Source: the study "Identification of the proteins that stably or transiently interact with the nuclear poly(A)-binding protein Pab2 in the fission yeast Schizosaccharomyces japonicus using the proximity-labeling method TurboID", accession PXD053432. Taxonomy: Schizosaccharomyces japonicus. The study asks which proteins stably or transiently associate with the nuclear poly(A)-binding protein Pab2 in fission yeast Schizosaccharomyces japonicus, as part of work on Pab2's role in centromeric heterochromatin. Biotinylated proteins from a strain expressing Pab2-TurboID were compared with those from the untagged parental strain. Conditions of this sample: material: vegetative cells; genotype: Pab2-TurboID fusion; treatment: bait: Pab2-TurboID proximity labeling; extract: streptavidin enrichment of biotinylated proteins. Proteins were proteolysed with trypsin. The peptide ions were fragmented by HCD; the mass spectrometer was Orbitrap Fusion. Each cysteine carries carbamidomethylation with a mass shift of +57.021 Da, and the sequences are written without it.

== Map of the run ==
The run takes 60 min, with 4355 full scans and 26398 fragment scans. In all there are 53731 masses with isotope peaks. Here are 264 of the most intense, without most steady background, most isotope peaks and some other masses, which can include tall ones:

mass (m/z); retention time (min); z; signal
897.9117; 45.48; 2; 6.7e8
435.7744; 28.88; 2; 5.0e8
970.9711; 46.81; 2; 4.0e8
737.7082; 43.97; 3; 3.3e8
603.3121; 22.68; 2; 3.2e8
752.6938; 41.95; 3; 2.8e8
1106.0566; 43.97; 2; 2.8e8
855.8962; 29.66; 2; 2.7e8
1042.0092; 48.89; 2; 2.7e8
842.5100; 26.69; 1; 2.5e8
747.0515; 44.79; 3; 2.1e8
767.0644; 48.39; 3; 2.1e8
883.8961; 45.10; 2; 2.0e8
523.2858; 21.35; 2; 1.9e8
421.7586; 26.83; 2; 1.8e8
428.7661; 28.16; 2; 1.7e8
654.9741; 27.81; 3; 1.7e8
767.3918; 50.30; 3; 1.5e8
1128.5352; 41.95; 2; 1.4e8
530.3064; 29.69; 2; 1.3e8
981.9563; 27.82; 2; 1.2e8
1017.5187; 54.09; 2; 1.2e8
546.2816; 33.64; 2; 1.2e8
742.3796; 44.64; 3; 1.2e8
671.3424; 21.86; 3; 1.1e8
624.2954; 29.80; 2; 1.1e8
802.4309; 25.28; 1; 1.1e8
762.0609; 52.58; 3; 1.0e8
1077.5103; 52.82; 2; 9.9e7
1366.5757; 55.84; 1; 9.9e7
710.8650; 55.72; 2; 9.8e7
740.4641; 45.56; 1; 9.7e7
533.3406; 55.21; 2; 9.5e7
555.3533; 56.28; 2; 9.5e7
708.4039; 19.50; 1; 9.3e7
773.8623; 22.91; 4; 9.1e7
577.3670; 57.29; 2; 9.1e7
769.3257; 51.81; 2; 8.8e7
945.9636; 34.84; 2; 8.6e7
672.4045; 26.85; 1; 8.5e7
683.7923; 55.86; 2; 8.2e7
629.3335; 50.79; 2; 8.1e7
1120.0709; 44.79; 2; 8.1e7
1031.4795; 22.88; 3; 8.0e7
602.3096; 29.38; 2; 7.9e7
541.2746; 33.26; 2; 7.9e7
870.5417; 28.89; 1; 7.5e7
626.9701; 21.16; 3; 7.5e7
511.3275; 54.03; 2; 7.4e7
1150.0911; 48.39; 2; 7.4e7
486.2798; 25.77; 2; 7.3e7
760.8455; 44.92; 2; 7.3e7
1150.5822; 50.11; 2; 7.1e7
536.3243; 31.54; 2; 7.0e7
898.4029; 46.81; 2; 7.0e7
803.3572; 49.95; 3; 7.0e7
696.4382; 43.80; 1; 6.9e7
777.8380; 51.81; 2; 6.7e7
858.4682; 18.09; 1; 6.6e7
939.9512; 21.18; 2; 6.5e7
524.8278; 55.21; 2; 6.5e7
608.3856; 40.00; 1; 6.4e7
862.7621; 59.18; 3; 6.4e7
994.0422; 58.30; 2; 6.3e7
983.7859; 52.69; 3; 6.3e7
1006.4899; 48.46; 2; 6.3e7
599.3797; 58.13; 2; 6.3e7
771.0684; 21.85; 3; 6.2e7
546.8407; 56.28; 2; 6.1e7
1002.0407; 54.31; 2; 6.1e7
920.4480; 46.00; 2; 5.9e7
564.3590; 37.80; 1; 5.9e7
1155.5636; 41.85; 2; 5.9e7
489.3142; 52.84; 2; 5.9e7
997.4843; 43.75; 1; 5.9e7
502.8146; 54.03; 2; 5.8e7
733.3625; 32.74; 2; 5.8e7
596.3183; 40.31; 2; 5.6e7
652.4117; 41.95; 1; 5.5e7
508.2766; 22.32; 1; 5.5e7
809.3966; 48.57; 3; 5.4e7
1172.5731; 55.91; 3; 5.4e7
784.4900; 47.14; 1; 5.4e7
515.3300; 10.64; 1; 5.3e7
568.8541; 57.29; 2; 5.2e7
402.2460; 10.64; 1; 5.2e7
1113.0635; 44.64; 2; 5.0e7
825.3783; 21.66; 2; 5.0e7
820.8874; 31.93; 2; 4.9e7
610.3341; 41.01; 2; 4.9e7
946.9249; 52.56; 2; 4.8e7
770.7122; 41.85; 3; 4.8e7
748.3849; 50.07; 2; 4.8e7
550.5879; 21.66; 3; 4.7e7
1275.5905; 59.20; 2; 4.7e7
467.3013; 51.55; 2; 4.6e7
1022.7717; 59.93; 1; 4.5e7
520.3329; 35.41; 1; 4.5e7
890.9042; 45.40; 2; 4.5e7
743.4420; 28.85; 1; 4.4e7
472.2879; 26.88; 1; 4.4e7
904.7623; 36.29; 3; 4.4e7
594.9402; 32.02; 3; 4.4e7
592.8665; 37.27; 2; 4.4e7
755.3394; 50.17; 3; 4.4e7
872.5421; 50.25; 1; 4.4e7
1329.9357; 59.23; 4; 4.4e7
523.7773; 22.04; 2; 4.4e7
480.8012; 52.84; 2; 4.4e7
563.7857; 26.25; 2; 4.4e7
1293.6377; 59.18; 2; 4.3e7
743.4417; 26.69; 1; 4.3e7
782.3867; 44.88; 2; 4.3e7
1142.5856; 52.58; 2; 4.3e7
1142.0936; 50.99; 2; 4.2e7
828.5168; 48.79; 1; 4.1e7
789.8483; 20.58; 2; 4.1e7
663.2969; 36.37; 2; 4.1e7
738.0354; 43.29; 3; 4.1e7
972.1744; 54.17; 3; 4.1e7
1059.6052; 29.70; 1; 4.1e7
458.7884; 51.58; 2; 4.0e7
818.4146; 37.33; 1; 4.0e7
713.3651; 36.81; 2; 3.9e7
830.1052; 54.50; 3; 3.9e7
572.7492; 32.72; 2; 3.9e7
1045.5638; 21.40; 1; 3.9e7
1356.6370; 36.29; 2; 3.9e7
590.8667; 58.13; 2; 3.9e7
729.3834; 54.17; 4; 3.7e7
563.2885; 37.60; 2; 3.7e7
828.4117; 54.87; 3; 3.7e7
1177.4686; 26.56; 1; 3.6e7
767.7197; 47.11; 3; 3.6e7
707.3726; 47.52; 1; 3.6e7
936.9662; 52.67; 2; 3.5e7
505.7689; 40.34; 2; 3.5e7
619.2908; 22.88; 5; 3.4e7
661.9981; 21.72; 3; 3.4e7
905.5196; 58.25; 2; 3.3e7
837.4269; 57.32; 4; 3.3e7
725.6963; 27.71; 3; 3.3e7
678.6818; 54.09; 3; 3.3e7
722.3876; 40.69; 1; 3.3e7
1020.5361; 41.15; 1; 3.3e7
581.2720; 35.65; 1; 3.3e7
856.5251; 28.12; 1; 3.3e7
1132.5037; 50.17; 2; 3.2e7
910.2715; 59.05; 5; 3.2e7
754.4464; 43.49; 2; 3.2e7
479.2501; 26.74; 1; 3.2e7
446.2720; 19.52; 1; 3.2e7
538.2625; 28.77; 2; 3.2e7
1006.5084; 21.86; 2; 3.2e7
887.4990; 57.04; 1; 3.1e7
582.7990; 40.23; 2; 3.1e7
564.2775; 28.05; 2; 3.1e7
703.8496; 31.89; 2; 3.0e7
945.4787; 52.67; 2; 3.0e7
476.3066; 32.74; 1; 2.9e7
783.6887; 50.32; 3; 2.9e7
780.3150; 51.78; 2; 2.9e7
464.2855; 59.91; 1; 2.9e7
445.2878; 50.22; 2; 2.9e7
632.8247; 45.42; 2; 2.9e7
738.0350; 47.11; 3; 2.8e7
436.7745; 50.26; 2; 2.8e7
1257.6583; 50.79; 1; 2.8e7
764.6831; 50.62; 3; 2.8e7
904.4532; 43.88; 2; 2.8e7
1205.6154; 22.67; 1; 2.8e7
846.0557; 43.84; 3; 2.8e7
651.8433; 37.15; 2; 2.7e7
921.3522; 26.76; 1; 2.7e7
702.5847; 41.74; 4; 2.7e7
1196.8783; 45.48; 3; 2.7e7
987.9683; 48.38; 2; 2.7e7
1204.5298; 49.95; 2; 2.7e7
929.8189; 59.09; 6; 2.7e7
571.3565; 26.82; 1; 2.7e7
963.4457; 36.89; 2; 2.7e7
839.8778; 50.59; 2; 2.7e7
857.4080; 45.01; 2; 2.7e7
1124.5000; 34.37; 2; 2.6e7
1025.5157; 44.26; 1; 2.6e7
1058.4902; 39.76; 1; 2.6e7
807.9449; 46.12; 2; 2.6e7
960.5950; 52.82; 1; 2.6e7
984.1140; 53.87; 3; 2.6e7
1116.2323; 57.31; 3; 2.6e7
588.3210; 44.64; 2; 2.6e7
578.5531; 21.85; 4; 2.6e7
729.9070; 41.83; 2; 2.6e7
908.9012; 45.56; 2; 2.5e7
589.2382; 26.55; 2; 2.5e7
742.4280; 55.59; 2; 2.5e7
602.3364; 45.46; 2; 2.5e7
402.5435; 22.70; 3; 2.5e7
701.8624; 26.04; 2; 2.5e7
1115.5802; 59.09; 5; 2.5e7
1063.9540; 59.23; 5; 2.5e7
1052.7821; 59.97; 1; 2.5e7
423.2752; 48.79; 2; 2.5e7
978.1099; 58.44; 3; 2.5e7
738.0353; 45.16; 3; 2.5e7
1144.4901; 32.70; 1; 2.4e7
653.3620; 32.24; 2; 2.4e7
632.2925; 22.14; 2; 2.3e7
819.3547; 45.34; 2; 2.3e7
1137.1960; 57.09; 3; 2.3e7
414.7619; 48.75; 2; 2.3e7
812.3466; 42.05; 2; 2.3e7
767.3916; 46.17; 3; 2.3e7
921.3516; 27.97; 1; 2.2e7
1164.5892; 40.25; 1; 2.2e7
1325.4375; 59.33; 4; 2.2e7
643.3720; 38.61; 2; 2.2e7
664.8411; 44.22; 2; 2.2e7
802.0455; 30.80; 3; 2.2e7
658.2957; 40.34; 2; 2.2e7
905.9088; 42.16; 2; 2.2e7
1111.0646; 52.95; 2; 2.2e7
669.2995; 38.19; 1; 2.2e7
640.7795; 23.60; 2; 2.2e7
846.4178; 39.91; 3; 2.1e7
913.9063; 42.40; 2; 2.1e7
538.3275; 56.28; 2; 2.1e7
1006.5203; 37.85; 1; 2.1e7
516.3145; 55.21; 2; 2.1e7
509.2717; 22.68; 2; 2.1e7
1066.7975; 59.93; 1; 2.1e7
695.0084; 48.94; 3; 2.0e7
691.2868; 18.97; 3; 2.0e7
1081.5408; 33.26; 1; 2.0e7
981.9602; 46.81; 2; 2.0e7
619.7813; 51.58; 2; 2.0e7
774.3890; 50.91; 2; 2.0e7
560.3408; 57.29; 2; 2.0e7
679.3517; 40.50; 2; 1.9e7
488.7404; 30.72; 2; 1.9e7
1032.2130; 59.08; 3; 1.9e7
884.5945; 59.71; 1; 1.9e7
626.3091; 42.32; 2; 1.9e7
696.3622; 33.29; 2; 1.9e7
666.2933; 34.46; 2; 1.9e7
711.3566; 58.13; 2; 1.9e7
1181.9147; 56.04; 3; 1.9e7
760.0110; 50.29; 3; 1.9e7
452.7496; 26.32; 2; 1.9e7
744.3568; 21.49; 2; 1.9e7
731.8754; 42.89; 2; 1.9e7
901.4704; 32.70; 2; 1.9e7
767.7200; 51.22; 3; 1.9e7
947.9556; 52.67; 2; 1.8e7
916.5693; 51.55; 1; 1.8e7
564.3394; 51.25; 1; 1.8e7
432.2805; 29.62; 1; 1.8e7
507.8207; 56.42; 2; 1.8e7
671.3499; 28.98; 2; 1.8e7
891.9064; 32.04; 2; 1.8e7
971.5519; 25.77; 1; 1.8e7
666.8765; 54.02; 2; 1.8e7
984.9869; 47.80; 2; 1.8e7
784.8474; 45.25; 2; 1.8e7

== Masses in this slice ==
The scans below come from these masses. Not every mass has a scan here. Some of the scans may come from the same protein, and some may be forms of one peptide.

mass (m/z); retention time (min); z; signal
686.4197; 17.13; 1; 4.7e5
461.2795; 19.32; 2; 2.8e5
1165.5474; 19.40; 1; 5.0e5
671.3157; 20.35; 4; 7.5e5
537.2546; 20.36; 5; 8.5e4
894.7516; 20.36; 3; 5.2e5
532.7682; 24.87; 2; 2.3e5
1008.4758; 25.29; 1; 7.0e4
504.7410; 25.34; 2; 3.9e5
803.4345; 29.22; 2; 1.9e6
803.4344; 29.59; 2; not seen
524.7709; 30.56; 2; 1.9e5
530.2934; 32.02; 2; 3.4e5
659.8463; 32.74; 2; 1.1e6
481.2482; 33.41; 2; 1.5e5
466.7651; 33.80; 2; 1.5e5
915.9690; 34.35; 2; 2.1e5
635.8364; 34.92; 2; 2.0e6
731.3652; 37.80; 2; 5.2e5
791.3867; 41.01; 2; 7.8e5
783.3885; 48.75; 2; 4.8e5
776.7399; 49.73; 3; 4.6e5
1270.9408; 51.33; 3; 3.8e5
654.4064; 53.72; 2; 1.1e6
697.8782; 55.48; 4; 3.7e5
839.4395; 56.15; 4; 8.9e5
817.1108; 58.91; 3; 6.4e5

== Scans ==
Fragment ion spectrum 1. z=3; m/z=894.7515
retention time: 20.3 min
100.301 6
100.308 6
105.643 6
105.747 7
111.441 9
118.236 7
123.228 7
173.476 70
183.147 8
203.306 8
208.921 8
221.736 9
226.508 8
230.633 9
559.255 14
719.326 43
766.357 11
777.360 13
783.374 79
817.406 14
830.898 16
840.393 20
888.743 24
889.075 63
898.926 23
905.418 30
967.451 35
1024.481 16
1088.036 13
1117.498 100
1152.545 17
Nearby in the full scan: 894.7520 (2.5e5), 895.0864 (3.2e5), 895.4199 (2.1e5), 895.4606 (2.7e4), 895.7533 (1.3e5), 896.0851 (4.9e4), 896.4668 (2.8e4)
Matches: {"YSQEQIHHQSAQKPDGANSTNWR": 0.90}
From: C3H1-type domain-containing protein (red5, B6JVP1)
Peak assignments: y10 (1117.498), b13++ (783.374), prec-NH3+++ (889.075), b12++ (719.326), y17++ (967.451), y8 (905.418), prec-H2O+++ (888.743), y16++ (898.926), y22+++ (840.393), y20++ (1152.545), y10++ (559.255), y19++ (1088.036), y6 (777.360), y14++ (766.357)

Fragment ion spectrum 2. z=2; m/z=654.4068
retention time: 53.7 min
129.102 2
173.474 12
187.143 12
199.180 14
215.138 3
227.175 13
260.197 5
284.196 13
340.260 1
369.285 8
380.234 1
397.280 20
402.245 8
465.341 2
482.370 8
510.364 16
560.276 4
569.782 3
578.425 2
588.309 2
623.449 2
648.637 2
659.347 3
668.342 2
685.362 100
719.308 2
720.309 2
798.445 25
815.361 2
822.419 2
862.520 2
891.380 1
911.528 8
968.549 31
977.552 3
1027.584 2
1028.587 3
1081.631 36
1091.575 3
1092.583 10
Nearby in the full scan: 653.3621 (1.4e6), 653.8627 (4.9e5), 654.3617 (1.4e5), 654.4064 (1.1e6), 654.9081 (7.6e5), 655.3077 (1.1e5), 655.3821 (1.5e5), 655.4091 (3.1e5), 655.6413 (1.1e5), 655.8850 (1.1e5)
Matches: {"IILGLIPADGIGR": 0.99}
From: homoisocitrate dehydrogenase (lys12, B6JVT5)
Peak assignments: y7 (685.362), y11 (1081.631), y10 (968.549), y8 (798.445), b4 (397.280), b5 (510.364), a2 (199.180), b2 (227.175), int ILG (284.196), y4 (402.245), y9 (911.528), a4 (369.285), a5 (482.370), y6 (588.309), b6 (623.449), b3 (340.260)

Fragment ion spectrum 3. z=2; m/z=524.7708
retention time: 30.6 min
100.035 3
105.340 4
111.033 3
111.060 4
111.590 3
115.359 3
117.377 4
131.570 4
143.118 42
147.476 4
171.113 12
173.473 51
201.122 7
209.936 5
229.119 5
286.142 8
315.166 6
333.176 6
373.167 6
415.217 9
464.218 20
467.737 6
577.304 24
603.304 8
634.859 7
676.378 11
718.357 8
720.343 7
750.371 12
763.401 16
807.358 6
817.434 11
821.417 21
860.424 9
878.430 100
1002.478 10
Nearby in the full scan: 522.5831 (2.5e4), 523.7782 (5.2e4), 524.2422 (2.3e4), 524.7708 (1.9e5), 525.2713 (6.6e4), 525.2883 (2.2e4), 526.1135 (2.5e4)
Matches: {"AVDSVLMEGK": 0.99}
From: homoisocitrate dehydrogenase (lys12, B6JVT5)
Peak assignments: y8 (878.430), a2 (143.118), y5 (577.304), y4 (464.218), y7 (763.401), b2 (171.113), y6 (676.378), y8-H2O (860.424), int DSVL (415.217), b3 (286.142), y3 (333.176), b4 (373.167), y3-H2O (315.166)

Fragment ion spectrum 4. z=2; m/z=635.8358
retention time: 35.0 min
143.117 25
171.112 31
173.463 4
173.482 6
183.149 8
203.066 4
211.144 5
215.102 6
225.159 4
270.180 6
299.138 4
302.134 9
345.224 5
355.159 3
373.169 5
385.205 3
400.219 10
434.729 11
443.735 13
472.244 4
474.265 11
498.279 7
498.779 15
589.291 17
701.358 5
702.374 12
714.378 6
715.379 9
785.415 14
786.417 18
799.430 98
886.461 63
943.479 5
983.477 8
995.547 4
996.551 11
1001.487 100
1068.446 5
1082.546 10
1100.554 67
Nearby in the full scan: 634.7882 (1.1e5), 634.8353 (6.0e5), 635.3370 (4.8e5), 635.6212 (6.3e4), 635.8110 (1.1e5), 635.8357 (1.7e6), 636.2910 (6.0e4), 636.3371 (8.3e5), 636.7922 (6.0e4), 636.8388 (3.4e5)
Matches: {"AVVDSPIDEVAR": 0.99}
From: 60S ribosomal protein L14 (rpl14b, B6K1G2)
Peak assignments: y9 (1001.487), y7 (799.430), y10 (1100.554), y8 (886.461), b2 (171.112), a2 (143.117), y5 (589.291), y8++ (443.735), y6 (702.374), y8-H2O++ (434.729), y4 (474.265), y10-H2O (1082.546), y7++ (400.219), int VDS (302.134), int PI-CO (183.149), y9-H2O (983.477), int VD (215.102), b3 (270.180), y3 (345.224), int PI (211.144), b5 (472.244), int DS (203.066), b4 (385.205)

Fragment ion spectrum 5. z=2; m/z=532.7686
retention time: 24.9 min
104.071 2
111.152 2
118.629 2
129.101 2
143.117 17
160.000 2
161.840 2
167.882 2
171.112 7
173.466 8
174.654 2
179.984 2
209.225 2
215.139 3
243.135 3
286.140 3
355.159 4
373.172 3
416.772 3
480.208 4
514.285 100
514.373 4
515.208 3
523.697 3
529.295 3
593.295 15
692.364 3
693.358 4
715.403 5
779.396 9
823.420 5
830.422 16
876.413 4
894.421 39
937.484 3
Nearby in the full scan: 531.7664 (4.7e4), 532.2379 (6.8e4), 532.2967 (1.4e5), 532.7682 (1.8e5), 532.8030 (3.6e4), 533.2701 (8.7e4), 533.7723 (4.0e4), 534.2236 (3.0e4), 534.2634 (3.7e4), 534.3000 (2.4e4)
Against scan 3, this peptide measures about 16.00 Da heavier. Recurring here: scan 3's b2, b3 and b4. Moved by the same mass: scan 3's y4 to 480.208, y5 to 593.295, y6 to 692.364, y7 to 779.396, y8 to 894.421.
Matches: {"AVDSVLM[Oxidation]EGK": 0.99}
From: homoisocitrate dehydrogenase (lys12, B6JVT5)
Peak assignments: y8 (894.421), a2 (143.117), y8-CH4SO (830.422), y5 (593.295), y7 (779.396), b2 (171.112), y8-H2O (876.413), y4 (480.208), b4-H2O (355.159), y5-CH4SO (529.295), y6 (692.364), b3 (286.140), b4 (373.172), y1-H2O (129.101)

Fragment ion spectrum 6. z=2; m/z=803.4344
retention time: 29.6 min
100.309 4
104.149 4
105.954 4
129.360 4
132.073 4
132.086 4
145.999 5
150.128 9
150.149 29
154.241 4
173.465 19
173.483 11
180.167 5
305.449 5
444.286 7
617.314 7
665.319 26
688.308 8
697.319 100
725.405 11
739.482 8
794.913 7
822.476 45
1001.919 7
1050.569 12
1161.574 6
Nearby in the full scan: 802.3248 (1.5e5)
Matches: {"NQTLVNNPPPSPSIK": 0.90}
From: C3H1-type domain-containing protein (red5, B6JVP1)
Peak assignments: y8 (822.476), y10 (1050.569), y7 (725.405), y4 (444.286), prec-NH3++ (794.913)

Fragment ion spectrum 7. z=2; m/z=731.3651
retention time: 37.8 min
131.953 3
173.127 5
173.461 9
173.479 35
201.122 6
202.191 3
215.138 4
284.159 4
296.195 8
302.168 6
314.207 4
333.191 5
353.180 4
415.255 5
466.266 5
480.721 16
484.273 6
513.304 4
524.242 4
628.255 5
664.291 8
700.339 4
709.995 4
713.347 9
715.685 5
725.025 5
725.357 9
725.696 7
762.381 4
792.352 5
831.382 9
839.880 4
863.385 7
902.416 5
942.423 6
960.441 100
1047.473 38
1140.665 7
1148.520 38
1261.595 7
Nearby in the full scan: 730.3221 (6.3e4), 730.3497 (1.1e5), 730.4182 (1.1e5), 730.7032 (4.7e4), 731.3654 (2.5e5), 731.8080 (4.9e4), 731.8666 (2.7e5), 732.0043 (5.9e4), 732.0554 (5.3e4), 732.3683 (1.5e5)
Matches: {"LSITSPAQSDEWK": 0.99}
From: Yeast cell wall synthesis Kre9/Knh1-like N-terminal domain-containing protein (knh3, B6K1R1)
Peak assignments: y8 (960.441), y9 (1047.473), y10 (1148.520), y8++ (480.721), b3-H2O (296.195), y5 (664.291), y7 (863.385), y11 (1261.595), b5-H2O (484.273), b2 (201.122), y8-H2O (942.423), int PAQSDE (628.255), y6 (792.352), b4 (415.255), a2 (173.127), y2 (333.191), int IT (215.138), y9++ (524.242), b3 (314.207)

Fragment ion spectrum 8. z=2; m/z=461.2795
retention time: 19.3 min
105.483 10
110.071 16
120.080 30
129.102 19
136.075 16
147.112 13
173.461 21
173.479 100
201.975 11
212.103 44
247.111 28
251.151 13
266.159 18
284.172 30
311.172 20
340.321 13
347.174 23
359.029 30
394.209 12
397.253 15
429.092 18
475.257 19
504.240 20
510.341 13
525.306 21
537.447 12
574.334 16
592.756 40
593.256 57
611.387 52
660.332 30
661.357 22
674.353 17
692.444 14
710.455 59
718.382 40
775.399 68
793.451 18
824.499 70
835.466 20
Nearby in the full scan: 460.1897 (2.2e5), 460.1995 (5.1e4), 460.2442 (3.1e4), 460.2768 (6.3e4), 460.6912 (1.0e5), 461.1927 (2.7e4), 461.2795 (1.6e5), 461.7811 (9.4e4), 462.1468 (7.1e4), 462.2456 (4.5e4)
Matches: {"PNVTIIHK": 0.99}
From: homoisocitrate dehydrogenase (lys12, B6JVT5)
Peak assignments: y7 (824.499), y6 (710.455), y5 (611.387), b2 (212.103), y2 (284.172), b5 (525.306), b3 (311.172), y1-H2O (129.102), y2-H2O (266.159), Imm-H (110.071), y3 (397.253), y6-H2O (692.444), y1 (147.112), y4 (510.341), b4-H2O (394.209)

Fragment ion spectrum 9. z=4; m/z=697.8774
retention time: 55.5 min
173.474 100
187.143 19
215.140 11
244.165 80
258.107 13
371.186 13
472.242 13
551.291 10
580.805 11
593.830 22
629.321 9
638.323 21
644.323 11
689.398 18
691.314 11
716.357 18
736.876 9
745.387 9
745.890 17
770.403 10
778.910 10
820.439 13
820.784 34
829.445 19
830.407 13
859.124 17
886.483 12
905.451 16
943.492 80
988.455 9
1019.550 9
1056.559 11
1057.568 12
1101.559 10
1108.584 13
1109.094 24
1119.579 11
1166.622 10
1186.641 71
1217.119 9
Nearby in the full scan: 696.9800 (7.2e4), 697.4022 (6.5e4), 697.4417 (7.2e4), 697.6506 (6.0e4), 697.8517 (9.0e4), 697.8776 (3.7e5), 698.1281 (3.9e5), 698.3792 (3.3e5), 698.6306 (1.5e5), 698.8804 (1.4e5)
Matches: {"LTDPNNHLLTIQELPFIINDKDPK": 0.90}
From: C3H1-type domain-containing protein (red5, B6JVP1)
Peak assignments: y2 (244.165), y10 (1186.641), y10++ (593.830), a2 (187.143), y7 (829.445), y6 (716.357), b8 (905.451), int QE (258.107), y21+++ (820.439), int TIQE (472.242), b2 (215.140), b10 (1119.579), b10-H2O (1101.559), b10-H2O++ (551.291), y13++ (778.910), y13-NH3++ (770.403), b13-NH3++ (736.876), b13++ (745.387)

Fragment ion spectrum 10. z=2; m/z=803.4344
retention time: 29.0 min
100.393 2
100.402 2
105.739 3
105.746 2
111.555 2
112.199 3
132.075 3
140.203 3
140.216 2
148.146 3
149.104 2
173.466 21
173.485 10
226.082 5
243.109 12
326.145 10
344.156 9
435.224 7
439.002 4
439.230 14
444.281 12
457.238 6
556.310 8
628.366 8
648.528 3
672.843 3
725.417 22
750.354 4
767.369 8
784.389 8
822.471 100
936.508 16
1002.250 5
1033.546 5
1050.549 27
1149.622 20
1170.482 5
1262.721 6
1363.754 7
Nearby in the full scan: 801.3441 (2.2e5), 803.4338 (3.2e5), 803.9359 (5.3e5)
Same precursor as scan 6. Recurring here: scan 6's y4, y7, y8 and y10.
Matches: {"NQTLVNNPPPSPSIK": 0.99}
From: C3H1-type domain-containing protein (red5, B6JVP1)
Peak assignments: y8 (822.471), y10 (1050.549), y7 (725.417), y11 (1149.622), y9 (936.508), b4-H2O (439.230), b2 (243.109), y4 (444.281), b3-H2O (326.145), b3 (344.156), y6 (628.366), b7-NH3 (767.369), b5 (556.310), b7 (784.389), y13 (1363.754), y12 (1262.721), b4 (457.238), b2-NH3 (226.082)

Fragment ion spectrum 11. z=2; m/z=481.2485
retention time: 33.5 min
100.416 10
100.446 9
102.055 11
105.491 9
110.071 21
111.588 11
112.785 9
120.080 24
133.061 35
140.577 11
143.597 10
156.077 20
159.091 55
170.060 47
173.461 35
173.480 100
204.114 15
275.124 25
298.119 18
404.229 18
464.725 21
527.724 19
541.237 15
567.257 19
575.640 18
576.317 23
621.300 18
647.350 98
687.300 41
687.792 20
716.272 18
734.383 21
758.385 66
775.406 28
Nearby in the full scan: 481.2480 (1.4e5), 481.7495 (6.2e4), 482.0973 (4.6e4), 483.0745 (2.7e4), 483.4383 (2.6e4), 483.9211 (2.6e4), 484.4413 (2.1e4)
Matches: {"WQATAWAK": 0.90}
From: 60S ribosomal protein L14 (rpl14b, B6K1G2)
Peak assignments: y6 (647.350), y7-NH3 (758.385), Imm-W (159.091), y7 (775.406), y5 (576.317), b2-NH3 (298.119), y3 (404.229), b5-NH3 (541.237)

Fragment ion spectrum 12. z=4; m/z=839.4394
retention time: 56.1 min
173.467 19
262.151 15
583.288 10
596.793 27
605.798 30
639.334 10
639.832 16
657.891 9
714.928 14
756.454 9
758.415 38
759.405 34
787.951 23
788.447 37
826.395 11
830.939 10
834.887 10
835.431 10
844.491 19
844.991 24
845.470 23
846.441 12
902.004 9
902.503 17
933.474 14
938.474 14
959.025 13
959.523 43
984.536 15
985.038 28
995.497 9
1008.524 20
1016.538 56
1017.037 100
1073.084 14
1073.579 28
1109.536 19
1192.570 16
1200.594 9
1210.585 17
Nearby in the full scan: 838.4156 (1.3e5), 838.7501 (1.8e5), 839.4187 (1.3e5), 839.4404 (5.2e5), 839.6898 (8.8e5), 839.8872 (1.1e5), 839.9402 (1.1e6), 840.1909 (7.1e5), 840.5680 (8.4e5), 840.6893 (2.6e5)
Matches: none found

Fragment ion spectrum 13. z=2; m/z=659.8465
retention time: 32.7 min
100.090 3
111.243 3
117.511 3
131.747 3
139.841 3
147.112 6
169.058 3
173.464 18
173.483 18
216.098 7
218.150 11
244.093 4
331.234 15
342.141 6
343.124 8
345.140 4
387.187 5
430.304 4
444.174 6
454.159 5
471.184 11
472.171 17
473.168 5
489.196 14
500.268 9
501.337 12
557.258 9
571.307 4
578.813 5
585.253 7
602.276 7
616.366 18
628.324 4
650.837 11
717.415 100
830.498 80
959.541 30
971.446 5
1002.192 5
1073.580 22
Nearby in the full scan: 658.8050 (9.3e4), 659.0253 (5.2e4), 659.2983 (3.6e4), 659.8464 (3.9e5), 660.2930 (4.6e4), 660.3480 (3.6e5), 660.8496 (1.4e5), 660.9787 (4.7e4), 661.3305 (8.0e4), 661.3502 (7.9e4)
Matches: {"SGTNEITDAVIAK": 0.99}
From: homoisocitrate dehydrogenase (lys12, B6JVT5)
Peak assignments: y7 (717.415), y8 (830.498), y9 (959.541), y10 (1073.580), y6 (616.366), b5-NH3 (472.171), y3 (331.234), b5 (489.196), y5 (501.337), prec-H2O++ (650.837), b5-H2O (471.184), y2 (218.150), b4-NH3 (343.124), b6 (602.276), int TN (216.098), b6-NH3 (585.253), b4-H2O (342.141), y1 (147.112), int TDAV (387.187), y11-H2O++ (578.813), int TNE (345.140), y4 (430.304), int NE (244.093)

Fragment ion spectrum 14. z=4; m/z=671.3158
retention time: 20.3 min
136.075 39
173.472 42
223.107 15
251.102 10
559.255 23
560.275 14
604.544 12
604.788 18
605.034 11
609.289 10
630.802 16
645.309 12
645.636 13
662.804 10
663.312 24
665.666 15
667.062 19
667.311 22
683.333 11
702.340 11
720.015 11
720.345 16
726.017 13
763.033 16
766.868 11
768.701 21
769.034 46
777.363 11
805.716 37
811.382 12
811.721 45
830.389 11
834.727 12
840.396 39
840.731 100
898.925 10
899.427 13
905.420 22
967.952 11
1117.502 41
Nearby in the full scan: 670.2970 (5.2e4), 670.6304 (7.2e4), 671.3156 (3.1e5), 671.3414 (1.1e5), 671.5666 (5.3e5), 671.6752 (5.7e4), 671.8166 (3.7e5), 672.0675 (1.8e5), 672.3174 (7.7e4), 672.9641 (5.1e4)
Same neutral mass as scan 1, at another charge and at about the same time. Recurring here: scan 1's y6, y8, y10, y10++, y16++ and y22+++.
Matches: {"YSQEQIHHQSAQKPDGANSTNWR": 0.90}
From: C3H1-type domain-containing protein (red5, B6JVP1)
Peak assignments: y22+++ iso1 (840.731), y20+++ iso1 (769.034), y10 (1117.502), y22+++ (840.396), Imm-Y (136.075), y10++ (559.255), prec-NH3++++ iso1 (667.311), y8 (905.420), y20+++ (768.701), prec-NH3++++ (667.062), a2 (223.107), y16++ iso1 (899.427), y17+++ (645.309), y21+++ (811.382), y6 (777.363), y15++ (830.389), b2 (251.102), y16++ (898.925)

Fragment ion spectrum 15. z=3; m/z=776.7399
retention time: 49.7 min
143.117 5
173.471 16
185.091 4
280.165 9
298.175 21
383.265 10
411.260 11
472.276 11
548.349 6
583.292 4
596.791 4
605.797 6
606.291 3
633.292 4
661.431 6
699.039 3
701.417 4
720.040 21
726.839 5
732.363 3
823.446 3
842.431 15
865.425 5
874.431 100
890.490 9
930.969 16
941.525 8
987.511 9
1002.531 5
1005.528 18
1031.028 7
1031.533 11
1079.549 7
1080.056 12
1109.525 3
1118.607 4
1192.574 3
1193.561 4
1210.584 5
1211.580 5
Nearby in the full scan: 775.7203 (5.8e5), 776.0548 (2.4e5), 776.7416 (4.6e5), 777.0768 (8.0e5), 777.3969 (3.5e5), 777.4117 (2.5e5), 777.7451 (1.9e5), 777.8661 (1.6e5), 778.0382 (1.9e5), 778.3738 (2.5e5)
Matches: {"VASPLLHLLAEKTQM[Oxidation]TMSGER": 0.35, "VASPLLHLLAEKTQMTM[Oxidation]SGER": 0.25}
Same sequence; the site is what is uncertain.
From: RSC complex subunit Rsc1 (rsc1, B6K521), if the peptide is right
Peak assignments under the best match: y15++ (874.431), int SPL (298.175), y19+++ (720.040), y16++ (930.969), y15-CH4SO++ (842.431), y19++ iso1 (1080.056), int SPLL (411.260), int SPL-H2O (280.165), y17++ (987.511), y19++ (1079.549), a2 (143.117), y15-H2O++ (865.425)

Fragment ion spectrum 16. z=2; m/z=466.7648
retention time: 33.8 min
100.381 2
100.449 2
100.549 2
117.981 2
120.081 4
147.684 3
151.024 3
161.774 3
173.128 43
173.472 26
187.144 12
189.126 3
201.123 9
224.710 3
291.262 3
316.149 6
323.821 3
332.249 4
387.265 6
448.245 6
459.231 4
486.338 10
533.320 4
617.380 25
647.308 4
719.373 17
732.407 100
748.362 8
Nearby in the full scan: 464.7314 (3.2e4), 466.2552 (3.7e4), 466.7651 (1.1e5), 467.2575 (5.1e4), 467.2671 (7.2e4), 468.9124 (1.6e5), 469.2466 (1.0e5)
Matches: {"TVDMVIVR": 0.99}
From: homoisocitrate dehydrogenase (lys12, B6JVT5)
Peak assignments: y6 (732.407), a2 (173.128), y5 (617.380), y4 (486.338), b2 (201.123), y3 (387.265), b3 (316.149)

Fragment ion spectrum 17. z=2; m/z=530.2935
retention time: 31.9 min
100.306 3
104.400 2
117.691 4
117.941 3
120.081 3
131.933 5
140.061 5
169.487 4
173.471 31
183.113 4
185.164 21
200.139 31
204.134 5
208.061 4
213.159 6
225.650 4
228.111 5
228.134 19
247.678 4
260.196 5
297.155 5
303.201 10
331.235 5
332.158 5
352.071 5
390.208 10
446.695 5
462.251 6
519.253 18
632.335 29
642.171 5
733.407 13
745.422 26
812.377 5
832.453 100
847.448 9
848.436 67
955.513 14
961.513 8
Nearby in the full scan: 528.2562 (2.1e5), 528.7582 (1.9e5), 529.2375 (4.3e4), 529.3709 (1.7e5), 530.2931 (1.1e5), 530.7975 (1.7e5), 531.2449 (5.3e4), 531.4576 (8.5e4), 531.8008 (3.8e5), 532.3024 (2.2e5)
Matches: {"NLSLIEQSR": 0.99}
From: Cleavage and polyadenylation specificity factor (pcf11, B6JZJ7)
Peak assignments: y7 (832.453), a2 (200.139), y5 (632.335), y6 (745.422), b2 (228.134), y4 (519.253), y3 (390.208), b3-H2O (297.155)

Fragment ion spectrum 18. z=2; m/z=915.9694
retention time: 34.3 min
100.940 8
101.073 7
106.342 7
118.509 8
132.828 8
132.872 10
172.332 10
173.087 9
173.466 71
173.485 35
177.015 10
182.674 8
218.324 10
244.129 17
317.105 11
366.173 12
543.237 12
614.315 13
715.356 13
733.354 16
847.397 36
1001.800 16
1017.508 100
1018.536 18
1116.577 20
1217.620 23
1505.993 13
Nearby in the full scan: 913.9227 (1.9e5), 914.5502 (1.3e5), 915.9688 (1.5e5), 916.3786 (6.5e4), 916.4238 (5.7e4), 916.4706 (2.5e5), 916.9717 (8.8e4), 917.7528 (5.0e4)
Matches: {"SGVLQETVGLNNQTQSR": 0.90}
From: Transcriptional activator HAP2 (php2, B6JWC4)
Peak assignments: y9 (1017.508), y7 (847.397), y11 (1217.620), y10 (1116.577), b3 (244.129), y6 (733.354), b7 (715.356), b6 (614.315)

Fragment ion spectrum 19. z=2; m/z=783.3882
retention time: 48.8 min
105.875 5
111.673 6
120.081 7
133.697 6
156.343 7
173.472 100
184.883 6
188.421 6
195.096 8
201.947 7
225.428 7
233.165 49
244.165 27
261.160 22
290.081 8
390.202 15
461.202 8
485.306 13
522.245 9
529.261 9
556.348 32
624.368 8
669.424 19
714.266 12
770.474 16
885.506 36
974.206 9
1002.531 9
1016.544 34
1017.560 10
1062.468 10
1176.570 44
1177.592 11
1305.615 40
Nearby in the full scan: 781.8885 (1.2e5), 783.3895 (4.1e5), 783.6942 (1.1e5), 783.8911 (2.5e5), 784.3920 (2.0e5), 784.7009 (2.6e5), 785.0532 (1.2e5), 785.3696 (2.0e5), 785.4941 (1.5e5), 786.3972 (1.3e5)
Matches: {"FIECMDTLAQLPK": 0.99}
From: C3H1-type domain-containing protein (red5, B6JVP1)
Peak assignments: a2 (233.165), y10 (1176.570), y11 (1305.615), y8 (885.506), y9 (1016.544), y5 (556.348), y2 (244.165), b2 (261.160), y6 (669.424), y7 (770.474), b3 (390.202), y4 (485.306), int EC (290.081), int MDTL (461.202), Imm-F (120.081)

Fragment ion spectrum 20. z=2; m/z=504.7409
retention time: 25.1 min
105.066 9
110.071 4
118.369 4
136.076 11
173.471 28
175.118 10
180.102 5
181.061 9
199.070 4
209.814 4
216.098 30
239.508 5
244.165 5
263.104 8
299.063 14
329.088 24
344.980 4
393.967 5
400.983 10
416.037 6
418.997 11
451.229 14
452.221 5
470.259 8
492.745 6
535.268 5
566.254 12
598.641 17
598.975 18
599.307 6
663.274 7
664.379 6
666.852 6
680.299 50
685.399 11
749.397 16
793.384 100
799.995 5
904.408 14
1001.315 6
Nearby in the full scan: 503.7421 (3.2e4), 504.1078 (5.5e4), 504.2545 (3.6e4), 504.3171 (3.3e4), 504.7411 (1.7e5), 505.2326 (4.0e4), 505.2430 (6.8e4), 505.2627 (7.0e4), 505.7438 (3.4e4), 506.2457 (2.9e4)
Matches: {"SQLNDFER": 0.99}
From: 60S ribosomal protein L14 (rpl14b, B6K1G2)
Peak assignments: y6 (793.384), y5 (680.299), b2 (216.098), y7-NH3 (904.408), y3 (451.229), y4 (566.254), y1 (175.118), int DF (263.104), y5-NH3 (663.274), y7-H2O++ (452.221), b2-NH3 (199.070)

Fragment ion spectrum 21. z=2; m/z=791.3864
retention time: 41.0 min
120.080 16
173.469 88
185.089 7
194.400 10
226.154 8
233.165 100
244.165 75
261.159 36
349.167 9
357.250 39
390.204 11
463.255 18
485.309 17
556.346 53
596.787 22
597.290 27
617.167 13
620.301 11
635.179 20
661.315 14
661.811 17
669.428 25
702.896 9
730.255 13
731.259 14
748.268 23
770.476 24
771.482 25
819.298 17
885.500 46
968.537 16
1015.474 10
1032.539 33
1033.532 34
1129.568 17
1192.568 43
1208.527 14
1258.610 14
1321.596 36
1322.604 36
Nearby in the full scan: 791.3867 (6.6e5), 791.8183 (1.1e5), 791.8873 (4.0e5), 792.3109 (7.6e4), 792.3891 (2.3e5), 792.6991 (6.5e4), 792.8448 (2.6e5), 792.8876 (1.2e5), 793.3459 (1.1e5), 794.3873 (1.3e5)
Relative to scan 19, the neutral mass is about 16.00 Da heavier. The peaks in common include that scan's b2, b3, y2, y4, y5, y6, y7 and y8. Shifted by that mass: that scan's y9 to 1032.539, y10 to 1192.568, y11 to 1321.596.
Matches: {"FIECM[Oxidation]DTLAQLPK": 0.99}
From: C3H1-type domain-containing protein (red5, B6JVP1)
Peak assignments: a2 (233.165), y2 (244.165), y5 (556.346), y8 (885.500), y10 (1192.568), y3 (357.250), y11 iso1 (1322.604), y11 (1321.596), b2 (261.159), y9 (1032.539), y10++ iso1 (597.290), y6 (669.428), y7 (770.476), y10++ (596.787), y11++ iso1 (661.811), y4 (485.309), Imm-F (120.080), y9-CH4SO (968.537), y11++ (661.315), b3 (390.204), y2-H2O (226.154)

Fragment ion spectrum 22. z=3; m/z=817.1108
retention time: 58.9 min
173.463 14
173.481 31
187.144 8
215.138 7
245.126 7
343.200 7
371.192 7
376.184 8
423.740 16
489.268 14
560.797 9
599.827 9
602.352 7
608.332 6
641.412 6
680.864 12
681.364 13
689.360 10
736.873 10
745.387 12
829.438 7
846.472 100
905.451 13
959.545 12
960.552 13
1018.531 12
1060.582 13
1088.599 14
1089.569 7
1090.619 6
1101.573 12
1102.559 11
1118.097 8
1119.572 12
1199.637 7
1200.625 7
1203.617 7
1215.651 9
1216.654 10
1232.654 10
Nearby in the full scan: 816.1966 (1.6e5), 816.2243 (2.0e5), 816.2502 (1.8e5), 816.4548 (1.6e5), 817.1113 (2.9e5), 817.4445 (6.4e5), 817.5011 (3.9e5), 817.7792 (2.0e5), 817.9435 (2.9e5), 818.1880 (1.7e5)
Matches: {"LTDPNNHLLTIQELPFIINDK with an M+1 precursor": 0.99}
From: C3H1-type domain-containing protein (red5, B6JVP1)
Peak assignments: y7 (846.472), y7++ (423.740), y4 (489.268), y9 (1088.599), y8 iso1 (960.552), b12++ iso1 (681.364), b8 (905.451), y8 (959.545), b12++ (680.864), b10-H2O (1101.573), b9 (1018.531), b10 (1119.572), b13++ (745.387), b10-NH3 (1102.559), b11 (1232.654), y10 (1216.654), b13-NH3++ (736.873), b11-NH3 (1215.651), y10-H2O++ (599.827), y3 (376.184), a2 (187.144), y5 (602.352), int IQE (371.192), b2 (215.138), y7-NH3 (829.438), y10-NH3 (1199.637), int PF (245.126), int TIQ (343.200), b11-NH3++ (608.332)

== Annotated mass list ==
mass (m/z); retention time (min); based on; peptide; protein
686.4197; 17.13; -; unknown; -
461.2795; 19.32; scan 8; PNVTIIHK; lys12
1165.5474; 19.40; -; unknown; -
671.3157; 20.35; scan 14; YSQEQIHHQSAQKPDGANSTNWR; red5
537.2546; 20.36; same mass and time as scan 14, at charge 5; YSQEQIHHQSAQKPDGANSTNWR; red5
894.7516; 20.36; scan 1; YSQEQIHHQSAQKPDGANSTNWR; red5
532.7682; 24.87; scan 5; AVDSVLM[Oxidation]EGK; lys12
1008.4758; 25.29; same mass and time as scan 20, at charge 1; SQLNDFER; rpl14b
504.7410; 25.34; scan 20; SQLNDFER; rpl14b
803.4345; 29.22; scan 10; NQTLVNNPPPSPSIK; red5
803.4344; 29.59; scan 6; NQTLVNNPPPSPSIK; red5
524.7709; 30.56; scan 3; AVDSVLMEGK; lys12
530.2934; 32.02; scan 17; NLSLIEQSR; pcf11
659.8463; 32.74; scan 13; SGTNEITDAVIAK; lys12
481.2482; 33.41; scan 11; WQATAWAK; rpl14b
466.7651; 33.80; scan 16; TVDMVIVR; lys12
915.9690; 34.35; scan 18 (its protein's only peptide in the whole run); SGVLQETVGLNNQTQSR; php2 (rests on one peptide)
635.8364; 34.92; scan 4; AVVDSPIDEVAR; rpl14b
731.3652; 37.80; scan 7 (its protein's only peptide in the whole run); LSITSPAQSDEWK; knh3 (rests on one peptide)
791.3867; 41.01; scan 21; FIECM[Oxidation]DTLAQLPK; red5
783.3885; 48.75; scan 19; FIECMDTLAQLPK; red5
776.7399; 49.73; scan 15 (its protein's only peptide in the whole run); VASPLLHLLAEKTQM[Oxidation]TMSGER (only a guess); rsc1, if the peptide is right (rests on one peptide)
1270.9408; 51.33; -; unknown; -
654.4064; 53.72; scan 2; IILGLIPADGIGR; lys12
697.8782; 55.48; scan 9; LTDPNNHLLTIQELPFIINDKDPK; red5
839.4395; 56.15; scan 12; unknown; -
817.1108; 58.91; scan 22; LTDPNNHLLTIQELPFIINDK with an M+1 precursor; red5

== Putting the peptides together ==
- Scans 1, 6, 9, 10, 14, 19, 21 and 22: 5 peptides of C3H1-type domain-containing protein (red5, B6JVP1). These scans cover residues 27-49, 61-75 and 148-184 of its 380 residues.
- Scans 2, 3, 5, 8, 13 and 16: 5 peptides of homoisocitrate dehydrogenase (lys12, B6JVT5). These scans cover residues 7-19, 119-126, 189-196, 328-337 and 347-359 of its 361 residues.
- Scans 4, 11 and 20: 3 peptides of 60S ribosomal protein L14 (rpl14b, B6K1G2). These scans cover residues 34-45, 84-91 and 100-107 of its 128 residues.